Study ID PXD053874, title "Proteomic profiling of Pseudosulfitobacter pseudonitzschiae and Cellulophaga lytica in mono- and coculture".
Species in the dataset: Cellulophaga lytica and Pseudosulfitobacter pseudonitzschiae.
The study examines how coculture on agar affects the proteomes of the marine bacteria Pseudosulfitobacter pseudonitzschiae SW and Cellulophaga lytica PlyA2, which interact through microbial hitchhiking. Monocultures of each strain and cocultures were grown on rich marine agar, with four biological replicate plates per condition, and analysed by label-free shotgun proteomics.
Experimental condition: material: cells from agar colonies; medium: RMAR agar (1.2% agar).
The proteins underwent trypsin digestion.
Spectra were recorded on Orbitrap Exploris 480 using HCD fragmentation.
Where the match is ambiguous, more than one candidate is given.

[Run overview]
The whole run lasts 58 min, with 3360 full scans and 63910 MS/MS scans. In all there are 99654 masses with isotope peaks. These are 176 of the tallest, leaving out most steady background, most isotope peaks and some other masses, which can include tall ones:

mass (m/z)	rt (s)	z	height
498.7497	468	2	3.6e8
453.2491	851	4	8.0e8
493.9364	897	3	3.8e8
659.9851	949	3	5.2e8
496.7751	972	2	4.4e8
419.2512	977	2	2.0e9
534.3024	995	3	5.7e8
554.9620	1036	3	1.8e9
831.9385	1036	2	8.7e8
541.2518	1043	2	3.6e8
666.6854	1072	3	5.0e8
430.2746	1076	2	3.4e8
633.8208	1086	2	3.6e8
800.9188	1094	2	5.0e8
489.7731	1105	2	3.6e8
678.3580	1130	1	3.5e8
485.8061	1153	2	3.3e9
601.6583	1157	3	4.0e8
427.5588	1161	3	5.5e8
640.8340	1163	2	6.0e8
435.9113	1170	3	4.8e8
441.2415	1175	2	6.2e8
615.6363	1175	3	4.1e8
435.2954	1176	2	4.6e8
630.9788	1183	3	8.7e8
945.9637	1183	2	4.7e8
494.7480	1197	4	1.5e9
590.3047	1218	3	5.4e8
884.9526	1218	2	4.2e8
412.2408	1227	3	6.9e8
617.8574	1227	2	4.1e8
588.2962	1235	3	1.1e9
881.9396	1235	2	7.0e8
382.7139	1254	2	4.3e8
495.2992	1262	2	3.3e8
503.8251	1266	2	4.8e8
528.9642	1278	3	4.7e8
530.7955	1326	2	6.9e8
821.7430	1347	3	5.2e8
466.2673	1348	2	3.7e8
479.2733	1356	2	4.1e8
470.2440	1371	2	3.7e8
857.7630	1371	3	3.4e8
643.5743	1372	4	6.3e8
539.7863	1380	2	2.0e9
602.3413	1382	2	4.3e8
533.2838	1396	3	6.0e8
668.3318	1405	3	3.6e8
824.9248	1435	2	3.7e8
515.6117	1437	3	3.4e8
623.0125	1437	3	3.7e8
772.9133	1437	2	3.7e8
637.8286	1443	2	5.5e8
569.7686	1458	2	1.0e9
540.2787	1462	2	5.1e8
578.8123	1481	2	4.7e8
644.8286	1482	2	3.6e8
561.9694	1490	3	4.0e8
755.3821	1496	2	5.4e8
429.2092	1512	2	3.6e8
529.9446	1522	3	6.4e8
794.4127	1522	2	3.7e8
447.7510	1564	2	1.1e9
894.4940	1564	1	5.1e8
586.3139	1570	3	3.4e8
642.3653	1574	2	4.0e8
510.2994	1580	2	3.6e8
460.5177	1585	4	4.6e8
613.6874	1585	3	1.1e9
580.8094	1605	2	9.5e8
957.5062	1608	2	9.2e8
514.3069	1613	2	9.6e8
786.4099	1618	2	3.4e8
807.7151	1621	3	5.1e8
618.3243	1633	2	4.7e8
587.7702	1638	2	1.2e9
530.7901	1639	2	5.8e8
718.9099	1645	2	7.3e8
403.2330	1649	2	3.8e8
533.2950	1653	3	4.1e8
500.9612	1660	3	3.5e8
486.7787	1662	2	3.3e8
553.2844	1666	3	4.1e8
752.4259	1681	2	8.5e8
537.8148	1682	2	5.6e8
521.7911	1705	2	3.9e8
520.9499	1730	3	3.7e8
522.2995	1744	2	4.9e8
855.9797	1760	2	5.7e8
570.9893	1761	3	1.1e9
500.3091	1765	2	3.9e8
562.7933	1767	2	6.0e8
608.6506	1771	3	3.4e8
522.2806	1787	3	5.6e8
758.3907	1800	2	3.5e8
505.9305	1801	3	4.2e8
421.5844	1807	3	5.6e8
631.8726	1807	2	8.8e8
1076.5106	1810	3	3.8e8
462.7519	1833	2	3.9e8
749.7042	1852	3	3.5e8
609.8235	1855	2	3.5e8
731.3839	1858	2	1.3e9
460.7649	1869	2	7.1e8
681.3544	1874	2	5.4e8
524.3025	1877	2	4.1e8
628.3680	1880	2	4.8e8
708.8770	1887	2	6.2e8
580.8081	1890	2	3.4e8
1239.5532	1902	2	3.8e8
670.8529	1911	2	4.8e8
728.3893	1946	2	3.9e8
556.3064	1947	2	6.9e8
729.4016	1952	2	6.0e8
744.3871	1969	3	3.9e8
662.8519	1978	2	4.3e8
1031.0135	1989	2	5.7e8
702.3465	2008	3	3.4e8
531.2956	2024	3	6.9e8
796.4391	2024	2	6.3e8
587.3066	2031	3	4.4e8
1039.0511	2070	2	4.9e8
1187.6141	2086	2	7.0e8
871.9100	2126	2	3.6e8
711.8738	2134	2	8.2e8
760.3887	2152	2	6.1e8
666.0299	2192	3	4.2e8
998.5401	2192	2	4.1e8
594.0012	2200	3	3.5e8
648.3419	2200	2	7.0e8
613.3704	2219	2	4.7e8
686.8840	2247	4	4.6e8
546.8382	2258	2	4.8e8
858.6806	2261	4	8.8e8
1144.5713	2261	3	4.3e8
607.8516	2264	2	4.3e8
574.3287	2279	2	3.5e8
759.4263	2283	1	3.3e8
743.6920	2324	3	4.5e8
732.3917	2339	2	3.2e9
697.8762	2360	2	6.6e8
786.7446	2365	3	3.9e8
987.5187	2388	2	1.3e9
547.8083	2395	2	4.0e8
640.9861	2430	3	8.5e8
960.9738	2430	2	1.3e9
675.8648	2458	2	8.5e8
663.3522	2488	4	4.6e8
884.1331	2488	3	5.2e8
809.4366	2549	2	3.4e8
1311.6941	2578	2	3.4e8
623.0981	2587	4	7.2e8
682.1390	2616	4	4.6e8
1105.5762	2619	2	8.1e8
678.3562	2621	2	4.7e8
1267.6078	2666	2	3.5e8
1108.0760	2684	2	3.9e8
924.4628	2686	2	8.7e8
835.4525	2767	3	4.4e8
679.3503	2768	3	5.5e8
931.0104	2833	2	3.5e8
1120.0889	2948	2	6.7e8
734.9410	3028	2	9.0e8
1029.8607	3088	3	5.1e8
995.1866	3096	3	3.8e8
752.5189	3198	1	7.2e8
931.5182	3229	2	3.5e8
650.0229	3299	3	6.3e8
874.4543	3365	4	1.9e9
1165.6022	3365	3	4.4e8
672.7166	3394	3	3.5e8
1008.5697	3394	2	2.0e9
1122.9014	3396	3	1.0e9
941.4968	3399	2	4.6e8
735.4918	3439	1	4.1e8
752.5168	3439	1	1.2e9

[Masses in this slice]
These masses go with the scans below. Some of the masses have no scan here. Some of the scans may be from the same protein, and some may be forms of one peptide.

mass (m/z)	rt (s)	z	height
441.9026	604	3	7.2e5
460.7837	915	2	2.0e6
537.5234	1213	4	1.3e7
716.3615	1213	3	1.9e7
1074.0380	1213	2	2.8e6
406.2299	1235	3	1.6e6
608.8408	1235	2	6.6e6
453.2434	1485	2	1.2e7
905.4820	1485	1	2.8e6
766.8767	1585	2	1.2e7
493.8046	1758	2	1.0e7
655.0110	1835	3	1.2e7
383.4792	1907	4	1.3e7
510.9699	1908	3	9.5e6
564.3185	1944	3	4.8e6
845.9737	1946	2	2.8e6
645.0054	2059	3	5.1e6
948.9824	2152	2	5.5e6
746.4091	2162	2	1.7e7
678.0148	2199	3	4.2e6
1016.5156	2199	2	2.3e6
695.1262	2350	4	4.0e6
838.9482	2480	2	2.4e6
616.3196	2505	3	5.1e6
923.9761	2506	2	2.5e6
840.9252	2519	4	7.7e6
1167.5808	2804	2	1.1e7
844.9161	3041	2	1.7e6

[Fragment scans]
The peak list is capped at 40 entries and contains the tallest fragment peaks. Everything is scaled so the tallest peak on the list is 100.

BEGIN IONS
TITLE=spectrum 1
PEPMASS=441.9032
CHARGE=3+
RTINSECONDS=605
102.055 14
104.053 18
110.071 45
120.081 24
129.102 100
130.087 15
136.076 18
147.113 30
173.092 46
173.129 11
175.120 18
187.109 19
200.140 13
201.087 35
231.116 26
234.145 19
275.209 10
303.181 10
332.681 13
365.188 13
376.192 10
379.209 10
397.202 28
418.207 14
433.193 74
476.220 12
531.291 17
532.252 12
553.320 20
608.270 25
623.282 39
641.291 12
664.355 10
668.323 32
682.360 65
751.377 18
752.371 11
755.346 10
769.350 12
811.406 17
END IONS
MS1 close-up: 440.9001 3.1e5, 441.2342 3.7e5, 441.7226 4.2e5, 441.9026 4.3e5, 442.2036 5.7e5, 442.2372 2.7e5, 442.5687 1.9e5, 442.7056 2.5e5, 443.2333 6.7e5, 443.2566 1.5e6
Fragment assignments:
175.120 → y1+
303.181 → y3+
418.207 → y4+
531.291 → y5+
365.188 → b3+
397.202 → b6++
110.071 → Imm-H
136.076 → Imm-Y
Sequences that fit:
#1 HNLKYHLDGAR | 99%
Protein: Threonine aldolase (Celly_2715, F0RAG9)

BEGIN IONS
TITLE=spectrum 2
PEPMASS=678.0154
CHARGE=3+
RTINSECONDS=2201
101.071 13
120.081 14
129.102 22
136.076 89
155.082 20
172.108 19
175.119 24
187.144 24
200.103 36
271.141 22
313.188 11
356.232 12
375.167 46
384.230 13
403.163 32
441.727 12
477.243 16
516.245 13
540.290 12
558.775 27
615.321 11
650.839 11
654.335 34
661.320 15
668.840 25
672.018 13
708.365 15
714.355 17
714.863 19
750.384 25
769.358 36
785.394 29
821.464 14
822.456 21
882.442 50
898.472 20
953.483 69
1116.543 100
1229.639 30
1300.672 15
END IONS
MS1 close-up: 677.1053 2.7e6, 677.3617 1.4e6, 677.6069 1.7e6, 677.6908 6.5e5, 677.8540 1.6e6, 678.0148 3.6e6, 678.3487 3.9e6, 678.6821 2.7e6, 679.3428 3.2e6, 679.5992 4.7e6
Fragment assignments:
175.119 → y1+
540.290 → y4+
654.335 → y5+
769.358 → y6+
882.442 → y7+
441.727 → y7++
953.483 → y8+
477.243 → y8++
1116.543 → y9+
558.775 → y9++
1229.639 → y10+
615.321 → y10++
1300.672 → y11+
650.839 → y11++
714.863 → y13++
750.384 → y14++
200.103 → b2+
661.320 → b7+
403.163 → b4-NH3+
516.245 → b5-NH3+
714.355 → b8-H2O+
785.394 → b9-H2O+
898.472 → b10-H2O+
101.071 → a1+
172.108 → a2+
672.018 → precursor-H2O+++
271.141 → AGAA internal
313.188 → LAGA internal
136.076 → Imm-Y
Sequences that fit:
#1 QAGYLAGAAIYALDNHIDR | 99%
Protein: Threonine aldolase (Celly_2715, F0RAG9)

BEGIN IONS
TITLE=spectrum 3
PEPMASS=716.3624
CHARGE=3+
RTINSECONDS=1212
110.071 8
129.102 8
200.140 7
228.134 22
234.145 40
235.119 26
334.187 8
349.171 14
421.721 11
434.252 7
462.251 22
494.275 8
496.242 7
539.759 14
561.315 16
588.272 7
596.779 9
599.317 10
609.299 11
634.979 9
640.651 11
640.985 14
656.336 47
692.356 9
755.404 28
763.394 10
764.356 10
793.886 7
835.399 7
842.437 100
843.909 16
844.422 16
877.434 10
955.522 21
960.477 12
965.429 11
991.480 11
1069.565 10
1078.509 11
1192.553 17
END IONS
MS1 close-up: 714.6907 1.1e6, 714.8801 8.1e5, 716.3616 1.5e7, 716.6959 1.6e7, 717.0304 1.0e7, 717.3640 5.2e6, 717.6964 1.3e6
Fragment assignments:
234.145 → y2+
349.171 → y3+
599.317 → y5+
656.336 → y6+
755.404 → y7+
842.437 → y8+
421.721 → y8++
955.522 → y9+
1069.565 → y10+
793.886 → y16++
960.477 → y19++
640.651 → y19+++
228.134 → b2+
462.251 → b4+
561.315 → b5+
692.356 → b6+
763.394 → b7+
877.434 → b9+
991.480 → b10+
496.242 → b10++
1078.509 → b11+
539.759 → b11++
1192.553 → b12+
596.779 → b12++
129.102 → y1-H2O+
588.272 → b12-NH3++
200.140 → a2+
434.252 → a4+
235.119 → PH internal
334.187 → PHV internal
110.071 → Imm-H
640.985 → y19+++ 13C
Sequences that fit:
#1 INPHVMAGGNSNISVGHIDSK | 99%
Protein: Diaminopimelate decarboxylase (lysA, F0RFY0)

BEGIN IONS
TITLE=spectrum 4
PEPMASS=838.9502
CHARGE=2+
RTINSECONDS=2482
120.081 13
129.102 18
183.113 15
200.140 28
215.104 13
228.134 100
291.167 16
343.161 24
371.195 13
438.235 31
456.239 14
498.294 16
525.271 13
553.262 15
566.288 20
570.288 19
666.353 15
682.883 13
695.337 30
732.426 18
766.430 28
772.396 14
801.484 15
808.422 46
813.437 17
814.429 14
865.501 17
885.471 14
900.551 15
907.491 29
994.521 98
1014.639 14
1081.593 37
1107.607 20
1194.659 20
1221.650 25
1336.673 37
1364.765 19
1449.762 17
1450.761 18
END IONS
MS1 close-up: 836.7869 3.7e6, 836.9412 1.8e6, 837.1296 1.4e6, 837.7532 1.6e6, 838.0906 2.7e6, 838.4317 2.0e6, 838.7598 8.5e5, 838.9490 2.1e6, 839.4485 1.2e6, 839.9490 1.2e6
Fragment assignments:
291.167 → y3+
438.235 → y4+
695.337 → y6+
808.422 → y7+
907.491 → y8+
994.521 → y9+
1107.607 → y10+
1221.650 → y11+
1336.673 → y12+
1449.762 → y13+
228.134 → b2+
570.288 → b5+
129.102 → y1-H2O+
553.262 → b5-NH3+
666.353 → b6-NH3+
200.140 → a2+
343.161 → NID internal
371.195 → LEQ internal
120.081 → Imm-F
1450.761 → y13+ 13C
Sequences that fit:
#1 INIDNLSVLEQFGSK | 99%
Protein: Diaminopimelate decarboxylase (lysA, F0RFY0)

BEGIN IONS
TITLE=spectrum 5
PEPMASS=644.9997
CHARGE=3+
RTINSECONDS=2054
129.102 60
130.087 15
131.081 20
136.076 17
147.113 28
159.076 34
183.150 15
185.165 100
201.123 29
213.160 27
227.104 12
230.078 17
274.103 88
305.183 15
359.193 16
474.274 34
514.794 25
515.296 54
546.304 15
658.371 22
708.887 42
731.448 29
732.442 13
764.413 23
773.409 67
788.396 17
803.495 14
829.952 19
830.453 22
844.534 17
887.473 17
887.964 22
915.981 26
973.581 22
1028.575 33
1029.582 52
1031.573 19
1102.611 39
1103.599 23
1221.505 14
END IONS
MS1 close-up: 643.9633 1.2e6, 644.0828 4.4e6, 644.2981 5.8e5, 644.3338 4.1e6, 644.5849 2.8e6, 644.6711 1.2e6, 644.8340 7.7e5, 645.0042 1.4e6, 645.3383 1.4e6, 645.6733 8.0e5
Fragment assignments:
147.113 → y1+
305.183 → y3+
731.448 → y7+
844.534 → y8+
973.581 → y9+
1102.611 → y10+
658.371 → y12++
708.887 → y13++
773.409 → y14++
829.952 → y15++
887.473 → y16++
915.981 → y17++
159.076 → b2+
274.103 → b3+
129.102 → y1-H2O+
130.087 → y1-NH3+
201.123 → y2-NH3+
764.413 → y14-H2O++
131.081 → a2+
830.453 → y15++ 13C
Sequences that fit:
#1 TGDIETNVEELGQKLSAK via the M+1 peak | 90%
Protein: Diaminopimelate decarboxylase (lysA, F0RFY0)

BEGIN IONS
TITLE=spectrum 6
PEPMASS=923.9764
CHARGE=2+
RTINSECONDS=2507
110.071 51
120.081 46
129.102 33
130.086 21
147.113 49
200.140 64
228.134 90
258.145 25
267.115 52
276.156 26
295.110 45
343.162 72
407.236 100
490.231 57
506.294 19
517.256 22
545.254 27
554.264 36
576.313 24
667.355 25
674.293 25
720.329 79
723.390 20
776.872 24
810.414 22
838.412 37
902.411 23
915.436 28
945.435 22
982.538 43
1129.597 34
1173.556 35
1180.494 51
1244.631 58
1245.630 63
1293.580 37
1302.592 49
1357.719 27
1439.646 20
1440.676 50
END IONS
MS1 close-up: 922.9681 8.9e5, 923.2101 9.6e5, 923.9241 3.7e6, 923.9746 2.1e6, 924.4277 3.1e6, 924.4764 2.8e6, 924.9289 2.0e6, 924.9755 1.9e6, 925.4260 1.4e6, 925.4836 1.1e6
Fragment assignments:
147.113 → y1+
506.294 → y4+
982.538 → y9+
1129.597 → y10+
1244.631 → y11+
1357.719 → y12+
810.414 → y14++
228.134 → b2+
343.162 → b3+
490.231 → b4+
129.102 → y1-H2O+
130.086 → y1-NH3+
200.140 → a2+
120.081 → Imm-F
1245.630 → y11+ 13C
Sequences that fit:
#1 NLDFIDFGSGFKVPYK | 99%
Protein: Diaminopimelate decarboxylase (lysA, F0RFY0)
Another precursor seems to contribute: MYLHEDIYDIFMEK/2 at m/z 923.93, with y2+ 276.156, b2+ 295.110, b4+ 545.254, y4+ 554.264, b5+ 674.293, b7+ 902.411, y7+ 945.435, y9+ 1173.556, b9+ 1180.494, b10+ 1293.580, y10+ 1302.592, y11+ 1439.646

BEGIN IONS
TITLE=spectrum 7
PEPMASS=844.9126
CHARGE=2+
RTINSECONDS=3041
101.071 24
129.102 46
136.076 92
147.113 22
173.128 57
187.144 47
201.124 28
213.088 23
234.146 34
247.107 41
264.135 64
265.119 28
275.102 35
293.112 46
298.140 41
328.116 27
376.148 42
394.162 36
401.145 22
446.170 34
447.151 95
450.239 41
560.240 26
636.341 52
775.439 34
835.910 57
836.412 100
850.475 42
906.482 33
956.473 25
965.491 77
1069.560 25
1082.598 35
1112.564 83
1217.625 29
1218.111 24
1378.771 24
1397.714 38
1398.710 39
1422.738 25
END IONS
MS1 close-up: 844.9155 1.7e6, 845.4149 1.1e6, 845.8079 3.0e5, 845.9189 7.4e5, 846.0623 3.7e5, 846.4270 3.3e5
Fragment assignments:
147.113 → y1+
234.146 → y2+
450.239 → y4+
636.341 → y6+
850.475 → y8+
965.491 → y9+
1112.564 → y10+
1397.714 → y13+
129.102 → y1-H2O+
275.102 → b2-NH3+
446.170 → b4-H2O+
447.151 → b4-NH3+
560.240 → b5-NH3+
101.071 → a1+
264.135 → a2+
835.910 → precursor-H2O++
836.412 → precursor-NH3++
173.128 → IS-CO internal
201.124 → IS internal
136.076 → Imm-Y
1398.710 → y13+ 13C
Sequences that fit:
#1 QYGDLFDTISVCLSK | 90%
Protein: Threonine aldolase (Celly_2715, F0RAG9)

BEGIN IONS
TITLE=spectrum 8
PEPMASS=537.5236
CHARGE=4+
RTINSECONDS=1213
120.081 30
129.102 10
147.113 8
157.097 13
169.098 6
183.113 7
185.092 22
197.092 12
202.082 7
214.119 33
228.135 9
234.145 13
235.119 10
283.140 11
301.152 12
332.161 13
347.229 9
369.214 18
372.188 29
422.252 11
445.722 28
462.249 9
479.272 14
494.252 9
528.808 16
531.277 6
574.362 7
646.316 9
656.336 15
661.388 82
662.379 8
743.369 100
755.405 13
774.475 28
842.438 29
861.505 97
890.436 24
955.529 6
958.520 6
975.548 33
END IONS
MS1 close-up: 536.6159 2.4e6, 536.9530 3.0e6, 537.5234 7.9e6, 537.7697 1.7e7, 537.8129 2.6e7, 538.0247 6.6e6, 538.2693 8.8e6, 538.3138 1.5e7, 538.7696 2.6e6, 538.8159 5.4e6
The same neutral mass as scan 3, at another charge and at about the same time. Recurring here: scan 3's b2+, b4+, y2+, y6+, y7+, y8+ and y9+.
Fragment assignments:
147.113 → y1+
234.145 → y2+
656.336 → y6+
755.405 → y7+
842.438 → y8+
955.529 → y9+
228.135 → b2+
462.249 → b4+
129.102 → y1-H2O+
Sequences that fit:
#1 INPHVMAGGNSNISVGHIDSK | 90%
Protein: Diaminopimelate decarboxylase (lysA, F0RFY0)
Another precursor seems to contribute: VNSISNITVK/2 at m/z 537.81, with b2+ 214.119, b3+ 301.152, y3+ 347.229, y6+ 661.388, y7+ 774.475, y8+ 861.505, y9+ 975.548

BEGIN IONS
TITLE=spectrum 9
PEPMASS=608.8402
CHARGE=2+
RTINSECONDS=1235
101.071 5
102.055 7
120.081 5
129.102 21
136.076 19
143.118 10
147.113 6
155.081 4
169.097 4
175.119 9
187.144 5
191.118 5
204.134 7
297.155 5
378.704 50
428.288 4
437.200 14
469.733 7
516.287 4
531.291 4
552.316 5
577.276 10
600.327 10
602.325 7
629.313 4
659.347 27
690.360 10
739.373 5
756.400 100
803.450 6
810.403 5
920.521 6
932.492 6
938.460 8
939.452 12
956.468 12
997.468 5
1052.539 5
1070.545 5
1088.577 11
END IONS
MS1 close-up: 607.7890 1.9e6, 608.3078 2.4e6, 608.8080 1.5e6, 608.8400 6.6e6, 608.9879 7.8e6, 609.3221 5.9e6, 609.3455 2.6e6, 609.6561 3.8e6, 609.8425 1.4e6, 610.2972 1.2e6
Fragment assignments:
147.113 → y1+
204.134 → y2+
577.276 → y6+
690.360 → y7+
803.450 → y8+
932.492 → y9+
516.287 → y10++
1088.577 → y11+
129.102 → y1-H2O+
169.097 → b2-NH3+
600.327 → precursor-NH3++
101.071 → Imm-Q
102.055 → Imm-E
Sequences that fit:
#1 KGVEIIGMGQGK | 99%
Protein: Threonine aldolase (Celly_2715, F0RAG9)
Another precursor seems to contribute: QAQKIEEEIPGAQVER/3 at m/z 608.99, with y1+ 175.119, y4+ 531.291, y5+ 602.325, y6+ 659.347, y7+ 756.400, b8+ 956.468

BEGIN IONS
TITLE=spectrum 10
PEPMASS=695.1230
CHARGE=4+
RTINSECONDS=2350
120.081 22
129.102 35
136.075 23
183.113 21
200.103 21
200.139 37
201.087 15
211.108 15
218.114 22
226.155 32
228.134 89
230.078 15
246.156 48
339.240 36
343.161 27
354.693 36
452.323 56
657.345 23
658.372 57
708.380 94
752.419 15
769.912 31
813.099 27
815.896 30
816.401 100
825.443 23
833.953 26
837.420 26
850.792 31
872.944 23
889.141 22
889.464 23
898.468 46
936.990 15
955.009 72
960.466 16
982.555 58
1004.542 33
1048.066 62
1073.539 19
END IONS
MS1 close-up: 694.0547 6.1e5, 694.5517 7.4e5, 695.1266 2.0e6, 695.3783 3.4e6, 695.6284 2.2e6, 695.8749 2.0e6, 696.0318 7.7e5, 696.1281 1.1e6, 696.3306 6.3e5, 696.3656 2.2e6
Fragment assignments:
658.372 → y5+
769.912 → y13++
833.953 → y14++
955.009 → y16++
1004.542 → y17++
1048.066 → y18++
813.099 → y21+++
850.792 → y22+++
228.134 → b2+
982.555 → b9+
898.468 → b16++
825.443 → y14-NH3++
211.108 → b2-NH3+
889.464 → b16-H2O++
200.139 → a2+
230.078 → DN internal
343.161 → NID internal
120.081 → Imm-F
Sequences that fit:
#1 INIDNLSVLEQFGSKHPNIPVC[+71.0371]IR | 90%
Protein: Diaminopimelate decarboxylase (lysA, F0RFY0)

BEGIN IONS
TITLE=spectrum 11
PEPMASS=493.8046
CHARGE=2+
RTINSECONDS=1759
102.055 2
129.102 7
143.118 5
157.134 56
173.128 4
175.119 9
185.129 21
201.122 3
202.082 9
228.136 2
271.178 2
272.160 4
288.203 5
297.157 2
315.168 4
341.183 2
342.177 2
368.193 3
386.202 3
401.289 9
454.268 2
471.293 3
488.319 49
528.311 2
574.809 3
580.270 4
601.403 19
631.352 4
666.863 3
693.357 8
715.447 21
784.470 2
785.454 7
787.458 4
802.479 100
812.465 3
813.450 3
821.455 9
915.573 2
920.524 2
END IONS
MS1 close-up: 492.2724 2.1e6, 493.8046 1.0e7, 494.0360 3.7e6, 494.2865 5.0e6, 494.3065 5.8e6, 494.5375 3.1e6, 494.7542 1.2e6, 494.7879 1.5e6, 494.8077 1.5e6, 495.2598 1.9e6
Fragment assignments:
175.119 → y1+
288.203 → y2+
401.289 → y3+
488.319 → y4+
601.403 → y5+
715.447 → y6+
802.479 → y7+
185.129 → b2+
272.160 → b3+
386.202 → b4+
271.178 → y2-NH3+
471.293 → y4-NH3+
784.470 → y7-H2O+
785.454 → y7-NH3+
368.193 → b4-H2O+
157.134 → a2+
173.128 → LS-CO internal
201.122 → LS internal
202.082 → SN internal
228.136 → NI internal
297.157 → LSN-H2O internal
315.168 → LSN internal
Sequences that fit:
#1 ALSNISILR | 99%
Protein: Diaminopimelate decarboxylase (lysA, F0RFY0)
Another precursor seems to contribute: VKTAQLALNNVKLEFER/4 at m/z 494.04, with b5+ 528.311, y4+ 580.270, y5+ 693.357, y6+ 821.455, y7+ 920.524

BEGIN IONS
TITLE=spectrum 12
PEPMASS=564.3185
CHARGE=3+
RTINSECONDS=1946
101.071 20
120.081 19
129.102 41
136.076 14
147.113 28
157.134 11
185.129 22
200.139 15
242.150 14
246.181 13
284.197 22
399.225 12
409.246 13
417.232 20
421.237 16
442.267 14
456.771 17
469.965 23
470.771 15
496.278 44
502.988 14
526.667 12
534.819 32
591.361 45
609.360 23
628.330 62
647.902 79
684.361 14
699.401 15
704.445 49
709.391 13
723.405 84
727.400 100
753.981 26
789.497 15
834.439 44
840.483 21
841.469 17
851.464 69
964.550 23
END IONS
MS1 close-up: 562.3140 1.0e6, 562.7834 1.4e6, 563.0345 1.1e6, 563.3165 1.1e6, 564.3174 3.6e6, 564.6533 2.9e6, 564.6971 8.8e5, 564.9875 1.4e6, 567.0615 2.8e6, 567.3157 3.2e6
Fragment assignments:
147.113 → y1+
246.181 → y2+
409.246 → y3+
496.278 → y4+
609.360 → y5+
723.405 → y6+
851.464 → y7+
964.550 → y8+
200.139 → b2+
442.267 → b4+
628.330 → b6+
727.400 → b7+
840.483 → b8+
129.102 → y1-H2O+
834.439 → y7-NH3+
417.232 → y7-H2O++
709.391 → b7-H2O+
699.401 → a7+
242.150 → LQ internal
399.225 → IGEV internal
101.071 → Imm-Q
136.076 → Imm-Y
Sequences that fit:
#1 AKEIGEVLQNLSYVK | 99%
Protein: Threonine aldolase (Celly_2715, F0RAG9)

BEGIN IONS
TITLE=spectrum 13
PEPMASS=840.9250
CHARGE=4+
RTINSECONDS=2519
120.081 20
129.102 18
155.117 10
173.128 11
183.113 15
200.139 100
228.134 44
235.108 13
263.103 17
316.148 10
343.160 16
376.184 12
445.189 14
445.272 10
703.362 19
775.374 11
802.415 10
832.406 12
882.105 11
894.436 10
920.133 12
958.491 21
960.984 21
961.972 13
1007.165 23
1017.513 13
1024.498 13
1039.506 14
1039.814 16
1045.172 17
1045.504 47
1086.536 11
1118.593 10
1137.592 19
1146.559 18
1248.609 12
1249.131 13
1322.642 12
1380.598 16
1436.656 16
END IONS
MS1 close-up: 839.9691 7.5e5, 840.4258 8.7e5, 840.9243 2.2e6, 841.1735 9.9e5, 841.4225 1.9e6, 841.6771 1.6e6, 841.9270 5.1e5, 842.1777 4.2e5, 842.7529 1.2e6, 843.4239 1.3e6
Fragment assignments:
445.272 → y4+
703.362 → y6+
802.415 → y7+
1017.513 → y9+
1146.559 → y10+
960.984 → y17++
920.133 → y25+++
1045.172 → y28+++
228.134 → b2+
343.160 → b3+
129.102 → y1-H2O+
200.139 → a2+
235.108 → DF-CO internal
263.103 → DF internal
376.184 → LDF internal
120.081 → Imm-F
1045.504 → y28+++ 13C
Sequences that fit:
#1 NLDFIDFGSGFKVPYKTGDIETNVEELGQK | 90%
Protein: Diaminopimelate decarboxylase (lysA, F0RFY0)

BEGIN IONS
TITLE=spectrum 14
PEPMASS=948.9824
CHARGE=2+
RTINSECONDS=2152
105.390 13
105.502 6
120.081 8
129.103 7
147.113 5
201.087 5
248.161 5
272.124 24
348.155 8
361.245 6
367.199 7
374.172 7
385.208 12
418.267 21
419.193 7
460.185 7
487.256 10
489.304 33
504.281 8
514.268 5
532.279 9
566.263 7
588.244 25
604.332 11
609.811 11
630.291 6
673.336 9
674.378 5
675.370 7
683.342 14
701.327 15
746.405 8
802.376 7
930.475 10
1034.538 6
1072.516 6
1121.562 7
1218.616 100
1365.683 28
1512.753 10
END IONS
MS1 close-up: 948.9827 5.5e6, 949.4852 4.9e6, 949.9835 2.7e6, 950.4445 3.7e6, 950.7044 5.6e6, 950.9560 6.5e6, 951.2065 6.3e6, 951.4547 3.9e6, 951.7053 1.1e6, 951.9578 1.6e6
Fragment assignments:
147.113 → y1+
674.378 → y6+
1034.538 → y10+
1121.562 → y11+
1218.616 → y12+
609.811 → y12++
1365.683 → y13+
683.342 → y13++
1512.753 → y14+
201.087 → b2+
272.124 → b3+
385.208 → b4+
532.279 → b5+
129.103 → y1-H2O+
367.199 → b4-H2O+
514.268 → b5-H2O+
504.281 → a5+
120.081 → Imm-F
Sequences that fit:
#1 EAALFFPSGTMANQTAIK | 99%
Protein: Threonine aldolase (Celly_2715, F0RAG9)

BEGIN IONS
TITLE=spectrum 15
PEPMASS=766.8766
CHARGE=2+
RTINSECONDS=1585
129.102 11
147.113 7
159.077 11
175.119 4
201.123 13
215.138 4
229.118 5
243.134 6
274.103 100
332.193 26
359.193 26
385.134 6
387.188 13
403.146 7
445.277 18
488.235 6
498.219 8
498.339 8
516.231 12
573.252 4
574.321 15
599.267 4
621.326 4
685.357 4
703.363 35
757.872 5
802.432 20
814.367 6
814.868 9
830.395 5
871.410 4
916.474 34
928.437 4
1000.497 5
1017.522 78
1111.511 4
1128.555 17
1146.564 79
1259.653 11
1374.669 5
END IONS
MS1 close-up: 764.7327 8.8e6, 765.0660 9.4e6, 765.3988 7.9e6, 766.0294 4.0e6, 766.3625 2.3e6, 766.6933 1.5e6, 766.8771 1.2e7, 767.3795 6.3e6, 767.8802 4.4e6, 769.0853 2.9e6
Compared with scan 13, this peptide measures about 1827.93 Da lighter. The peaks in common include scan 13's y4+, y6+, y7+, y9+ and y10+.
Fragment assignments:
147.113 → y1+
332.193 → y3+
445.277 → y4+
574.321 → y5+
703.363 → y6+
802.432 → y7+
916.474 → y8+
1017.522 → y9+
1146.564 → y10+
1259.653 → y11+
1374.669 → y12+
159.077 → b2+
274.103 → b3+
387.188 → b4+
516.231 → b5+
830.395 → b8+
129.102 → y1-H2O+
685.357 → y6-H2O+
1000.497 → y9-NH3+
1128.555 → y10-H2O+
621.326 → y11-H2O++
498.219 → b5-H2O+
599.267 → b6-H2O+
359.193 → a4+
488.235 → a5+
757.872 → precursor-H2O++
201.123 → DI-CO internal
215.138 → IE-CO internal
229.118 → DI internal
243.134 → IE internal
Sequences that fit:
#1 TGDIETNVEELGQK | 99%
Protein: Diaminopimelate decarboxylase (lysA, F0RFY0)

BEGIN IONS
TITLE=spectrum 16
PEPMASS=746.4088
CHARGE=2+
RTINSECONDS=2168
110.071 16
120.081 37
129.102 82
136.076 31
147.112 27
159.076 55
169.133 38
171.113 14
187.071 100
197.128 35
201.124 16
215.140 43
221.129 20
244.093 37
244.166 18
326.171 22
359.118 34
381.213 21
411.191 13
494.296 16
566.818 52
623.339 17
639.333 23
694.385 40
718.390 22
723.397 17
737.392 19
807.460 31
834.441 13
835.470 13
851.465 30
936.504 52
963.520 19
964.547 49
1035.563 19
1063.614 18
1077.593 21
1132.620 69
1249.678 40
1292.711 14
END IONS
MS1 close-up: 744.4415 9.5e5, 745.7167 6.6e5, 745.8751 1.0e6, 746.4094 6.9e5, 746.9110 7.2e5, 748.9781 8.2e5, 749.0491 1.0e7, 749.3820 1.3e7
Compared with scan 12, the neutral mass is about 199.13 Da lighter. Shared peaks include scan 12's y1+, y6+, y7+ and y8+.
Fragment assignments:
147.112 → y1+
723.397 → y6+
851.465 → y7+
964.547 → y8+
1063.614 → y9+
1249.678 → y11+
129.102 → y1-H2O+
834.441 → y7-NH3+
411.191 → b4-H2O+
623.339 → b6-H2O+
215.140 → a2+
737.392 → precursor-H2O++
136.076 → Imm-Y
Sequences that fit:
#1 EIGEVLQNLSYVK | 99%
Protein: Threonine aldolase (Celly_2715, F0RAG9)

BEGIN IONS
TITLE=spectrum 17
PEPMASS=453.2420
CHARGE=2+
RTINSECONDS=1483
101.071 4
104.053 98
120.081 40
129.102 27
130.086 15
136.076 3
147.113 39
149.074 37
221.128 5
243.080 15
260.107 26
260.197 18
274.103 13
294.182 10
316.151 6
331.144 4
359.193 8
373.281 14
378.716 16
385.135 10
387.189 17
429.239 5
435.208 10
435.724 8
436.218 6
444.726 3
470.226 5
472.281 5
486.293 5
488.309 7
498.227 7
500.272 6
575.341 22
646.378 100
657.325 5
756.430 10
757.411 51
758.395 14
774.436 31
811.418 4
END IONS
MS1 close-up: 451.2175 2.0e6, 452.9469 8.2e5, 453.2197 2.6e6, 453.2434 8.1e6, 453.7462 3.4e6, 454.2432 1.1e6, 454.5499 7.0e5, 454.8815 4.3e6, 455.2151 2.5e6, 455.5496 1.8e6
Fragment assignments:
147.113 → y1+
260.197 → y2+
373.281 → y3+
488.309 → y4+
575.341 → y5+
646.378 → y6+
774.436 → y7+
260.107 → b2+
331.144 → b3+
129.102 → y1-H2O+
130.086 → y1-NH3+
756.430 → y7-H2O+
757.411 → y7-NH3+
378.716 → y7-H2O++
243.080 → b2-NH3+
444.726 → precursor-NH3++
274.103 → ASD internal
316.151 → SDL internal
387.189 → ASDL internal
101.071 → Imm-Q
104.053 → Imm-M
Sequences that fit:
#1 MQASDLLK | 99%
Protein: Diaminopimelate decarboxylase (lysA, F0RFY0)

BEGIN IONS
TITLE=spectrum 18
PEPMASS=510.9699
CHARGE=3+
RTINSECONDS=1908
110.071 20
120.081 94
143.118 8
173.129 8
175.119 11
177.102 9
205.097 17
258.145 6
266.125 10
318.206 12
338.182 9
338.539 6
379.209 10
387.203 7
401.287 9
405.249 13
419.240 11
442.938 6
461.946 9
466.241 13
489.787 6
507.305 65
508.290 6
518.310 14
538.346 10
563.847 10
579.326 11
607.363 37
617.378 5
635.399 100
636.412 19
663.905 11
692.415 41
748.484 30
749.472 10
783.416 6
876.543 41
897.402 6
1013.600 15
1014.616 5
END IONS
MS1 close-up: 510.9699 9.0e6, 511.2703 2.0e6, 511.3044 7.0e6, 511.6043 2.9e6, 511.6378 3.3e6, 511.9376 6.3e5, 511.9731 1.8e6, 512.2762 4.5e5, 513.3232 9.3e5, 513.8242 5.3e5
Fragment assignments:
175.119 → y1+
401.287 → y3+
538.346 → y4+
635.399 → y5+
318.206 → y5++
748.484 → y6+
876.543 → y7+
1013.600 → y8+
507.305 → y8++
563.847 → y9++
607.363 → y10++
663.905 → y11++
442.938 → y11+++
692.415 → y12++
461.946 → y12+++
205.097 → b2+
783.416 → b7+
387.203 → b4-H2O+
177.102 → a2+
258.145 → GIS internal
266.125 → HQ internal
338.182 → SIH internal
379.209 → IHQ internal
466.241 → SIHQ internal
110.071 → Imm-H
120.081 → Imm-F
Sequences that fit:
#1 FGISIHQIPHLLR | 99%
Protein: Diaminopimelate decarboxylase (lysA, F0RFY0)

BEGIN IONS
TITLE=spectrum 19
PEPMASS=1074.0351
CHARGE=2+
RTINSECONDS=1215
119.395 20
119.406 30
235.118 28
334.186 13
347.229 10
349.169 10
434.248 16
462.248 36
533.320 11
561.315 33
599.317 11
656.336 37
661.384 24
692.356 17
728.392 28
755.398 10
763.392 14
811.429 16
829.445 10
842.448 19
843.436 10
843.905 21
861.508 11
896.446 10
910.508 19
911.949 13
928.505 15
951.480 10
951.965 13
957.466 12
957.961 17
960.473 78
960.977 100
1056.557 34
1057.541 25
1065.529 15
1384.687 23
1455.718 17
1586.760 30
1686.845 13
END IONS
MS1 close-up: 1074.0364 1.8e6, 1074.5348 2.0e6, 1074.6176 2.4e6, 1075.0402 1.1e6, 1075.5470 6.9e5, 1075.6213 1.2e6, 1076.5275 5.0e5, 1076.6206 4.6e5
The same neutral mass as scan 8, at another charge and at about the same time. The peaks in common include that scan's b4+, y6+ and y7+.
Fragment assignments:
349.169 → y3+
599.317 → y5+
656.336 → y6+
755.398 → y7+
1384.687 → y14+
1455.718 → y15+
1586.760 → y16+
911.949 → y18++
960.473 → y19++
462.248 → b4+
561.315 → b5+
692.356 → b6+
763.392 → b7+
957.466 → b19++
951.965 → y19-NH3++
533.320 → a5+
1065.529 → precursor-NH3++
235.118 → PH internal
334.186 → PHV internal
957.961 → b19++ 13C
960.977 → y19++ 13C
Sequences that fit:
#1 INPHVMAGGNSNISVGHIDSK | 99%
Protein: Diaminopimelate decarboxylase (lysA, F0RFY0)

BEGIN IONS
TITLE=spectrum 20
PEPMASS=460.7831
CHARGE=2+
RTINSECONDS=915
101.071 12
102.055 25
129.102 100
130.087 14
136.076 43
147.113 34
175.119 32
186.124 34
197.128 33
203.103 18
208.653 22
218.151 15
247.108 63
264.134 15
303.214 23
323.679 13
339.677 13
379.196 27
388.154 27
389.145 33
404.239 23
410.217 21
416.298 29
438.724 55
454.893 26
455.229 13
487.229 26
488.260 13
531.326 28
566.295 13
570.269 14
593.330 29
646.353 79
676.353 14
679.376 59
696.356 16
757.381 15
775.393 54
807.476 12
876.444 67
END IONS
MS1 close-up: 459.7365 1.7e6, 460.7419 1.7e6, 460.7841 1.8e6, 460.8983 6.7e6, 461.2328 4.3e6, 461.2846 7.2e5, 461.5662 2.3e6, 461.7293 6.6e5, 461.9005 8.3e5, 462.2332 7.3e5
Fragment assignments:
147.113 → y1+
218.151 → y2+
566.295 → y5+
679.376 → y6+
807.476 → y7+
404.239 → y7++
129.102 → y1-H2O+
130.087 → y1-NH3+
136.076 → Imm-Y
Sequences that fit:
#1 LKLNYAAK | 99%
Protein: Diaminopimelate decarboxylase (lysA, F0RFY0)
Another precursor seems to contribute: QYNVTEDDIKR/3 at m/z 460.90, with y1+ 175.119, y2+ 303.214, y3+ 416.298, y4+ 531.326, y5+ 646.353, y6+ 775.393, y7+ 876.444

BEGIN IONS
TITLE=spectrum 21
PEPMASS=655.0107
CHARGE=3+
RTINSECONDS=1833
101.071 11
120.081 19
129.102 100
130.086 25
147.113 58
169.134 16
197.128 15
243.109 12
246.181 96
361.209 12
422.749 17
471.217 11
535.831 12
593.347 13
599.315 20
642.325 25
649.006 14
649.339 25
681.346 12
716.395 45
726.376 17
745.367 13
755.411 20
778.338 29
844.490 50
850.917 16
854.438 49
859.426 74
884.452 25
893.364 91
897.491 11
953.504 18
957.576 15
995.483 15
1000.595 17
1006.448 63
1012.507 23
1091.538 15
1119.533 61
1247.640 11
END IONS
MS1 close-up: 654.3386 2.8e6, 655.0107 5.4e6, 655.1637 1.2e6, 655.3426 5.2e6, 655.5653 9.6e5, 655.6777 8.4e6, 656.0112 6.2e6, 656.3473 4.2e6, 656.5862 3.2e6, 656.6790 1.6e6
Fragment assignments:
147.113 → y1+
246.181 → y2+
361.209 → y3+
716.395 → y6+
844.490 → y7+
422.749 → y7++
957.576 → y8+
535.831 → y9++
593.347 → y10++
778.338 → b6+
893.364 → b7+
1006.448 → b8+
1119.533 → b9+
1247.640 → b10+
681.346 → b11++
745.367 → b12++
859.426 → b14++
129.102 → y1-H2O+
130.086 → y1-NH3+
850.917 → b14-NH3++
1091.538 → a9+
649.006 → precursor-H2O+++
649.339 → precursor-NH3+++
243.109 → NQ internal
471.217 → NQID internal
101.071 → Imm-Q
120.081 → Imm-F
Sequences that fit:
#1 ERETFDDLIKNQIDVK | 99%
Protein: Diaminopimelate decarboxylase (lysA, F0RFY0)

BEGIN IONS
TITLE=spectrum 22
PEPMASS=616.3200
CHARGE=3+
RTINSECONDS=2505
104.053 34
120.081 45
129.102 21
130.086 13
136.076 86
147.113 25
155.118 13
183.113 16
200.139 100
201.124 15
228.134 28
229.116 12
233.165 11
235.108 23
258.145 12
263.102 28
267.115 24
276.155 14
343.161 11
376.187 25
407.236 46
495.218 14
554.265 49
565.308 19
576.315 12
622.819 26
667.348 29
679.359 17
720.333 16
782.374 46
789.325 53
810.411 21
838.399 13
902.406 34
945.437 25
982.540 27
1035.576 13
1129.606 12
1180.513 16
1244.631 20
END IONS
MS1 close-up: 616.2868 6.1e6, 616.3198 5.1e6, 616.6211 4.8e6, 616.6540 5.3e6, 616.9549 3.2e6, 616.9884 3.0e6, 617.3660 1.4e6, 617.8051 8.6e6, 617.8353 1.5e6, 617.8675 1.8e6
The same neutral mass as scan 6, in a different charge state and at about the same time. The peaks in common include scan 6's b2+, b3+, y1+, y9+, y10+, y11+ and y14++.
Fragment assignments:
147.113 → y1+
982.540 → y9+
1129.606 → y10+
565.308 → y10++
1244.631 → y11+
622.819 → y11++
679.359 → y12++
810.411 → y14++
228.134 → b2+
343.161 → b3+
129.102 → y1-H2O+
130.086 → y1-NH3+
200.139 → a2+
201.124 → LD-CO internal
229.116 → LD internal
235.108 → DF-CO internal
263.102 → DF internal
376.187 → LDF internal
120.081 → Imm-F
136.076 → Imm-Y
Sequences that fit:
#1 NLDFIDFGSGFKVPYK | 99%
Protein: Diaminopimelate decarboxylase (lysA, F0RFY0)
Another precursor seems to contribute: MYLHEDIYDIFMEK/3 at m/z 616.29, with y2+ 276.155, y4+ 554.265, y5+ 667.348, y6+ 782.374, b6+ 789.325, b7+ 902.406, y7+ 945.437

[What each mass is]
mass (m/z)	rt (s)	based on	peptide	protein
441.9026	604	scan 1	HNLKYHLDGAR	Threonine aldolase (F0RAG9)
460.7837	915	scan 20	LKLNYAAK	lysA
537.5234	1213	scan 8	INPHVMAGGNSNISVGHIDSK	lysA
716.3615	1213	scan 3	INPHVMAGGNSNISVGHIDSK	lysA
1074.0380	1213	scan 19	INPHVMAGGNSNISVGHIDSK	lysA
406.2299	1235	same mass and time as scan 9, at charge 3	KGVEIIGMGQGK	Threonine aldolase (F0RAG9)
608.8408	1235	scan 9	KGVEIIGMGQGK	Threonine aldolase (F0RAG9)
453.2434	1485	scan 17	MQASDLLK	lysA
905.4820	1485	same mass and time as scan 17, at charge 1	MQASDLLK	lysA
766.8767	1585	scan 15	TGDIETNVEELGQK	lysA
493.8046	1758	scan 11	ALSNISILR	lysA
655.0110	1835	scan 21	ERETFDDLIKNQIDVK	lysA
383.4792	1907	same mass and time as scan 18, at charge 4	FGISIHQIPHLLR	lysA
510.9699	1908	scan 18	FGISIHQIPHLLR	lysA
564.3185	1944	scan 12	AKEIGEVLQNLSYVK	Threonine aldolase (F0RAG9)
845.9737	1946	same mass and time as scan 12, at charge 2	AKEIGEVLQNLSYVK	Threonine aldolase (F0RAG9)
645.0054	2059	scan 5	TGDIETNVEELGQKLSAK via the M+1 peak	lysA
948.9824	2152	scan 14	EAALFFPSGTMANQTAIK	Threonine aldolase (F0RAG9)
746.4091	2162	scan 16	EIGEVLQNLSYVK	Threonine aldolase (F0RAG9)
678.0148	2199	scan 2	QAGYLAGAAIYALDNHIDR	Threonine aldolase (F0RAG9)
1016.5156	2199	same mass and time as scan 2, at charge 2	QAGYLAGAAIYALDNHIDR	Threonine aldolase (F0RAG9)
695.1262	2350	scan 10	INIDNLSVLEQFGSKHPNIPVC[+71.0371]IR	lysA
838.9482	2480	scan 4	INIDNLSVLEQFGSK	lysA
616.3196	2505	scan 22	NLDFIDFGSGFKVPYK	lysA
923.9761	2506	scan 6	NLDFIDFGSGFKVPYK	lysA
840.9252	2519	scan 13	NLDFIDFGSGFKVPYKTGDIETNVEELGQK	lysA
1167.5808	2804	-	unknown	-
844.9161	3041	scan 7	QYGDLFDTISVCLSK	Threonine aldolase (F0RAG9)

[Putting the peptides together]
- Scans 1, 2, 7, 9, 12, 14 and 16: 7 peptides of Threonine aldolase (Celly_2715, F0RAG9). These scans cover residues 51-68, 163-173, 187-201, 234-252, 260-274 and 305-316 of its 340 residues.
- Scans 3, 4, 5, 6, 8, 10, 11, 13, 15, 17, 18, 19, 20, 21 and 22: 12 peptides of Diaminopimelate decarboxylase (lysA, F0RFY0). These scans cover residues 1-8, 42-58, 110-167, 209-242 and 385-400 of its 416 residues.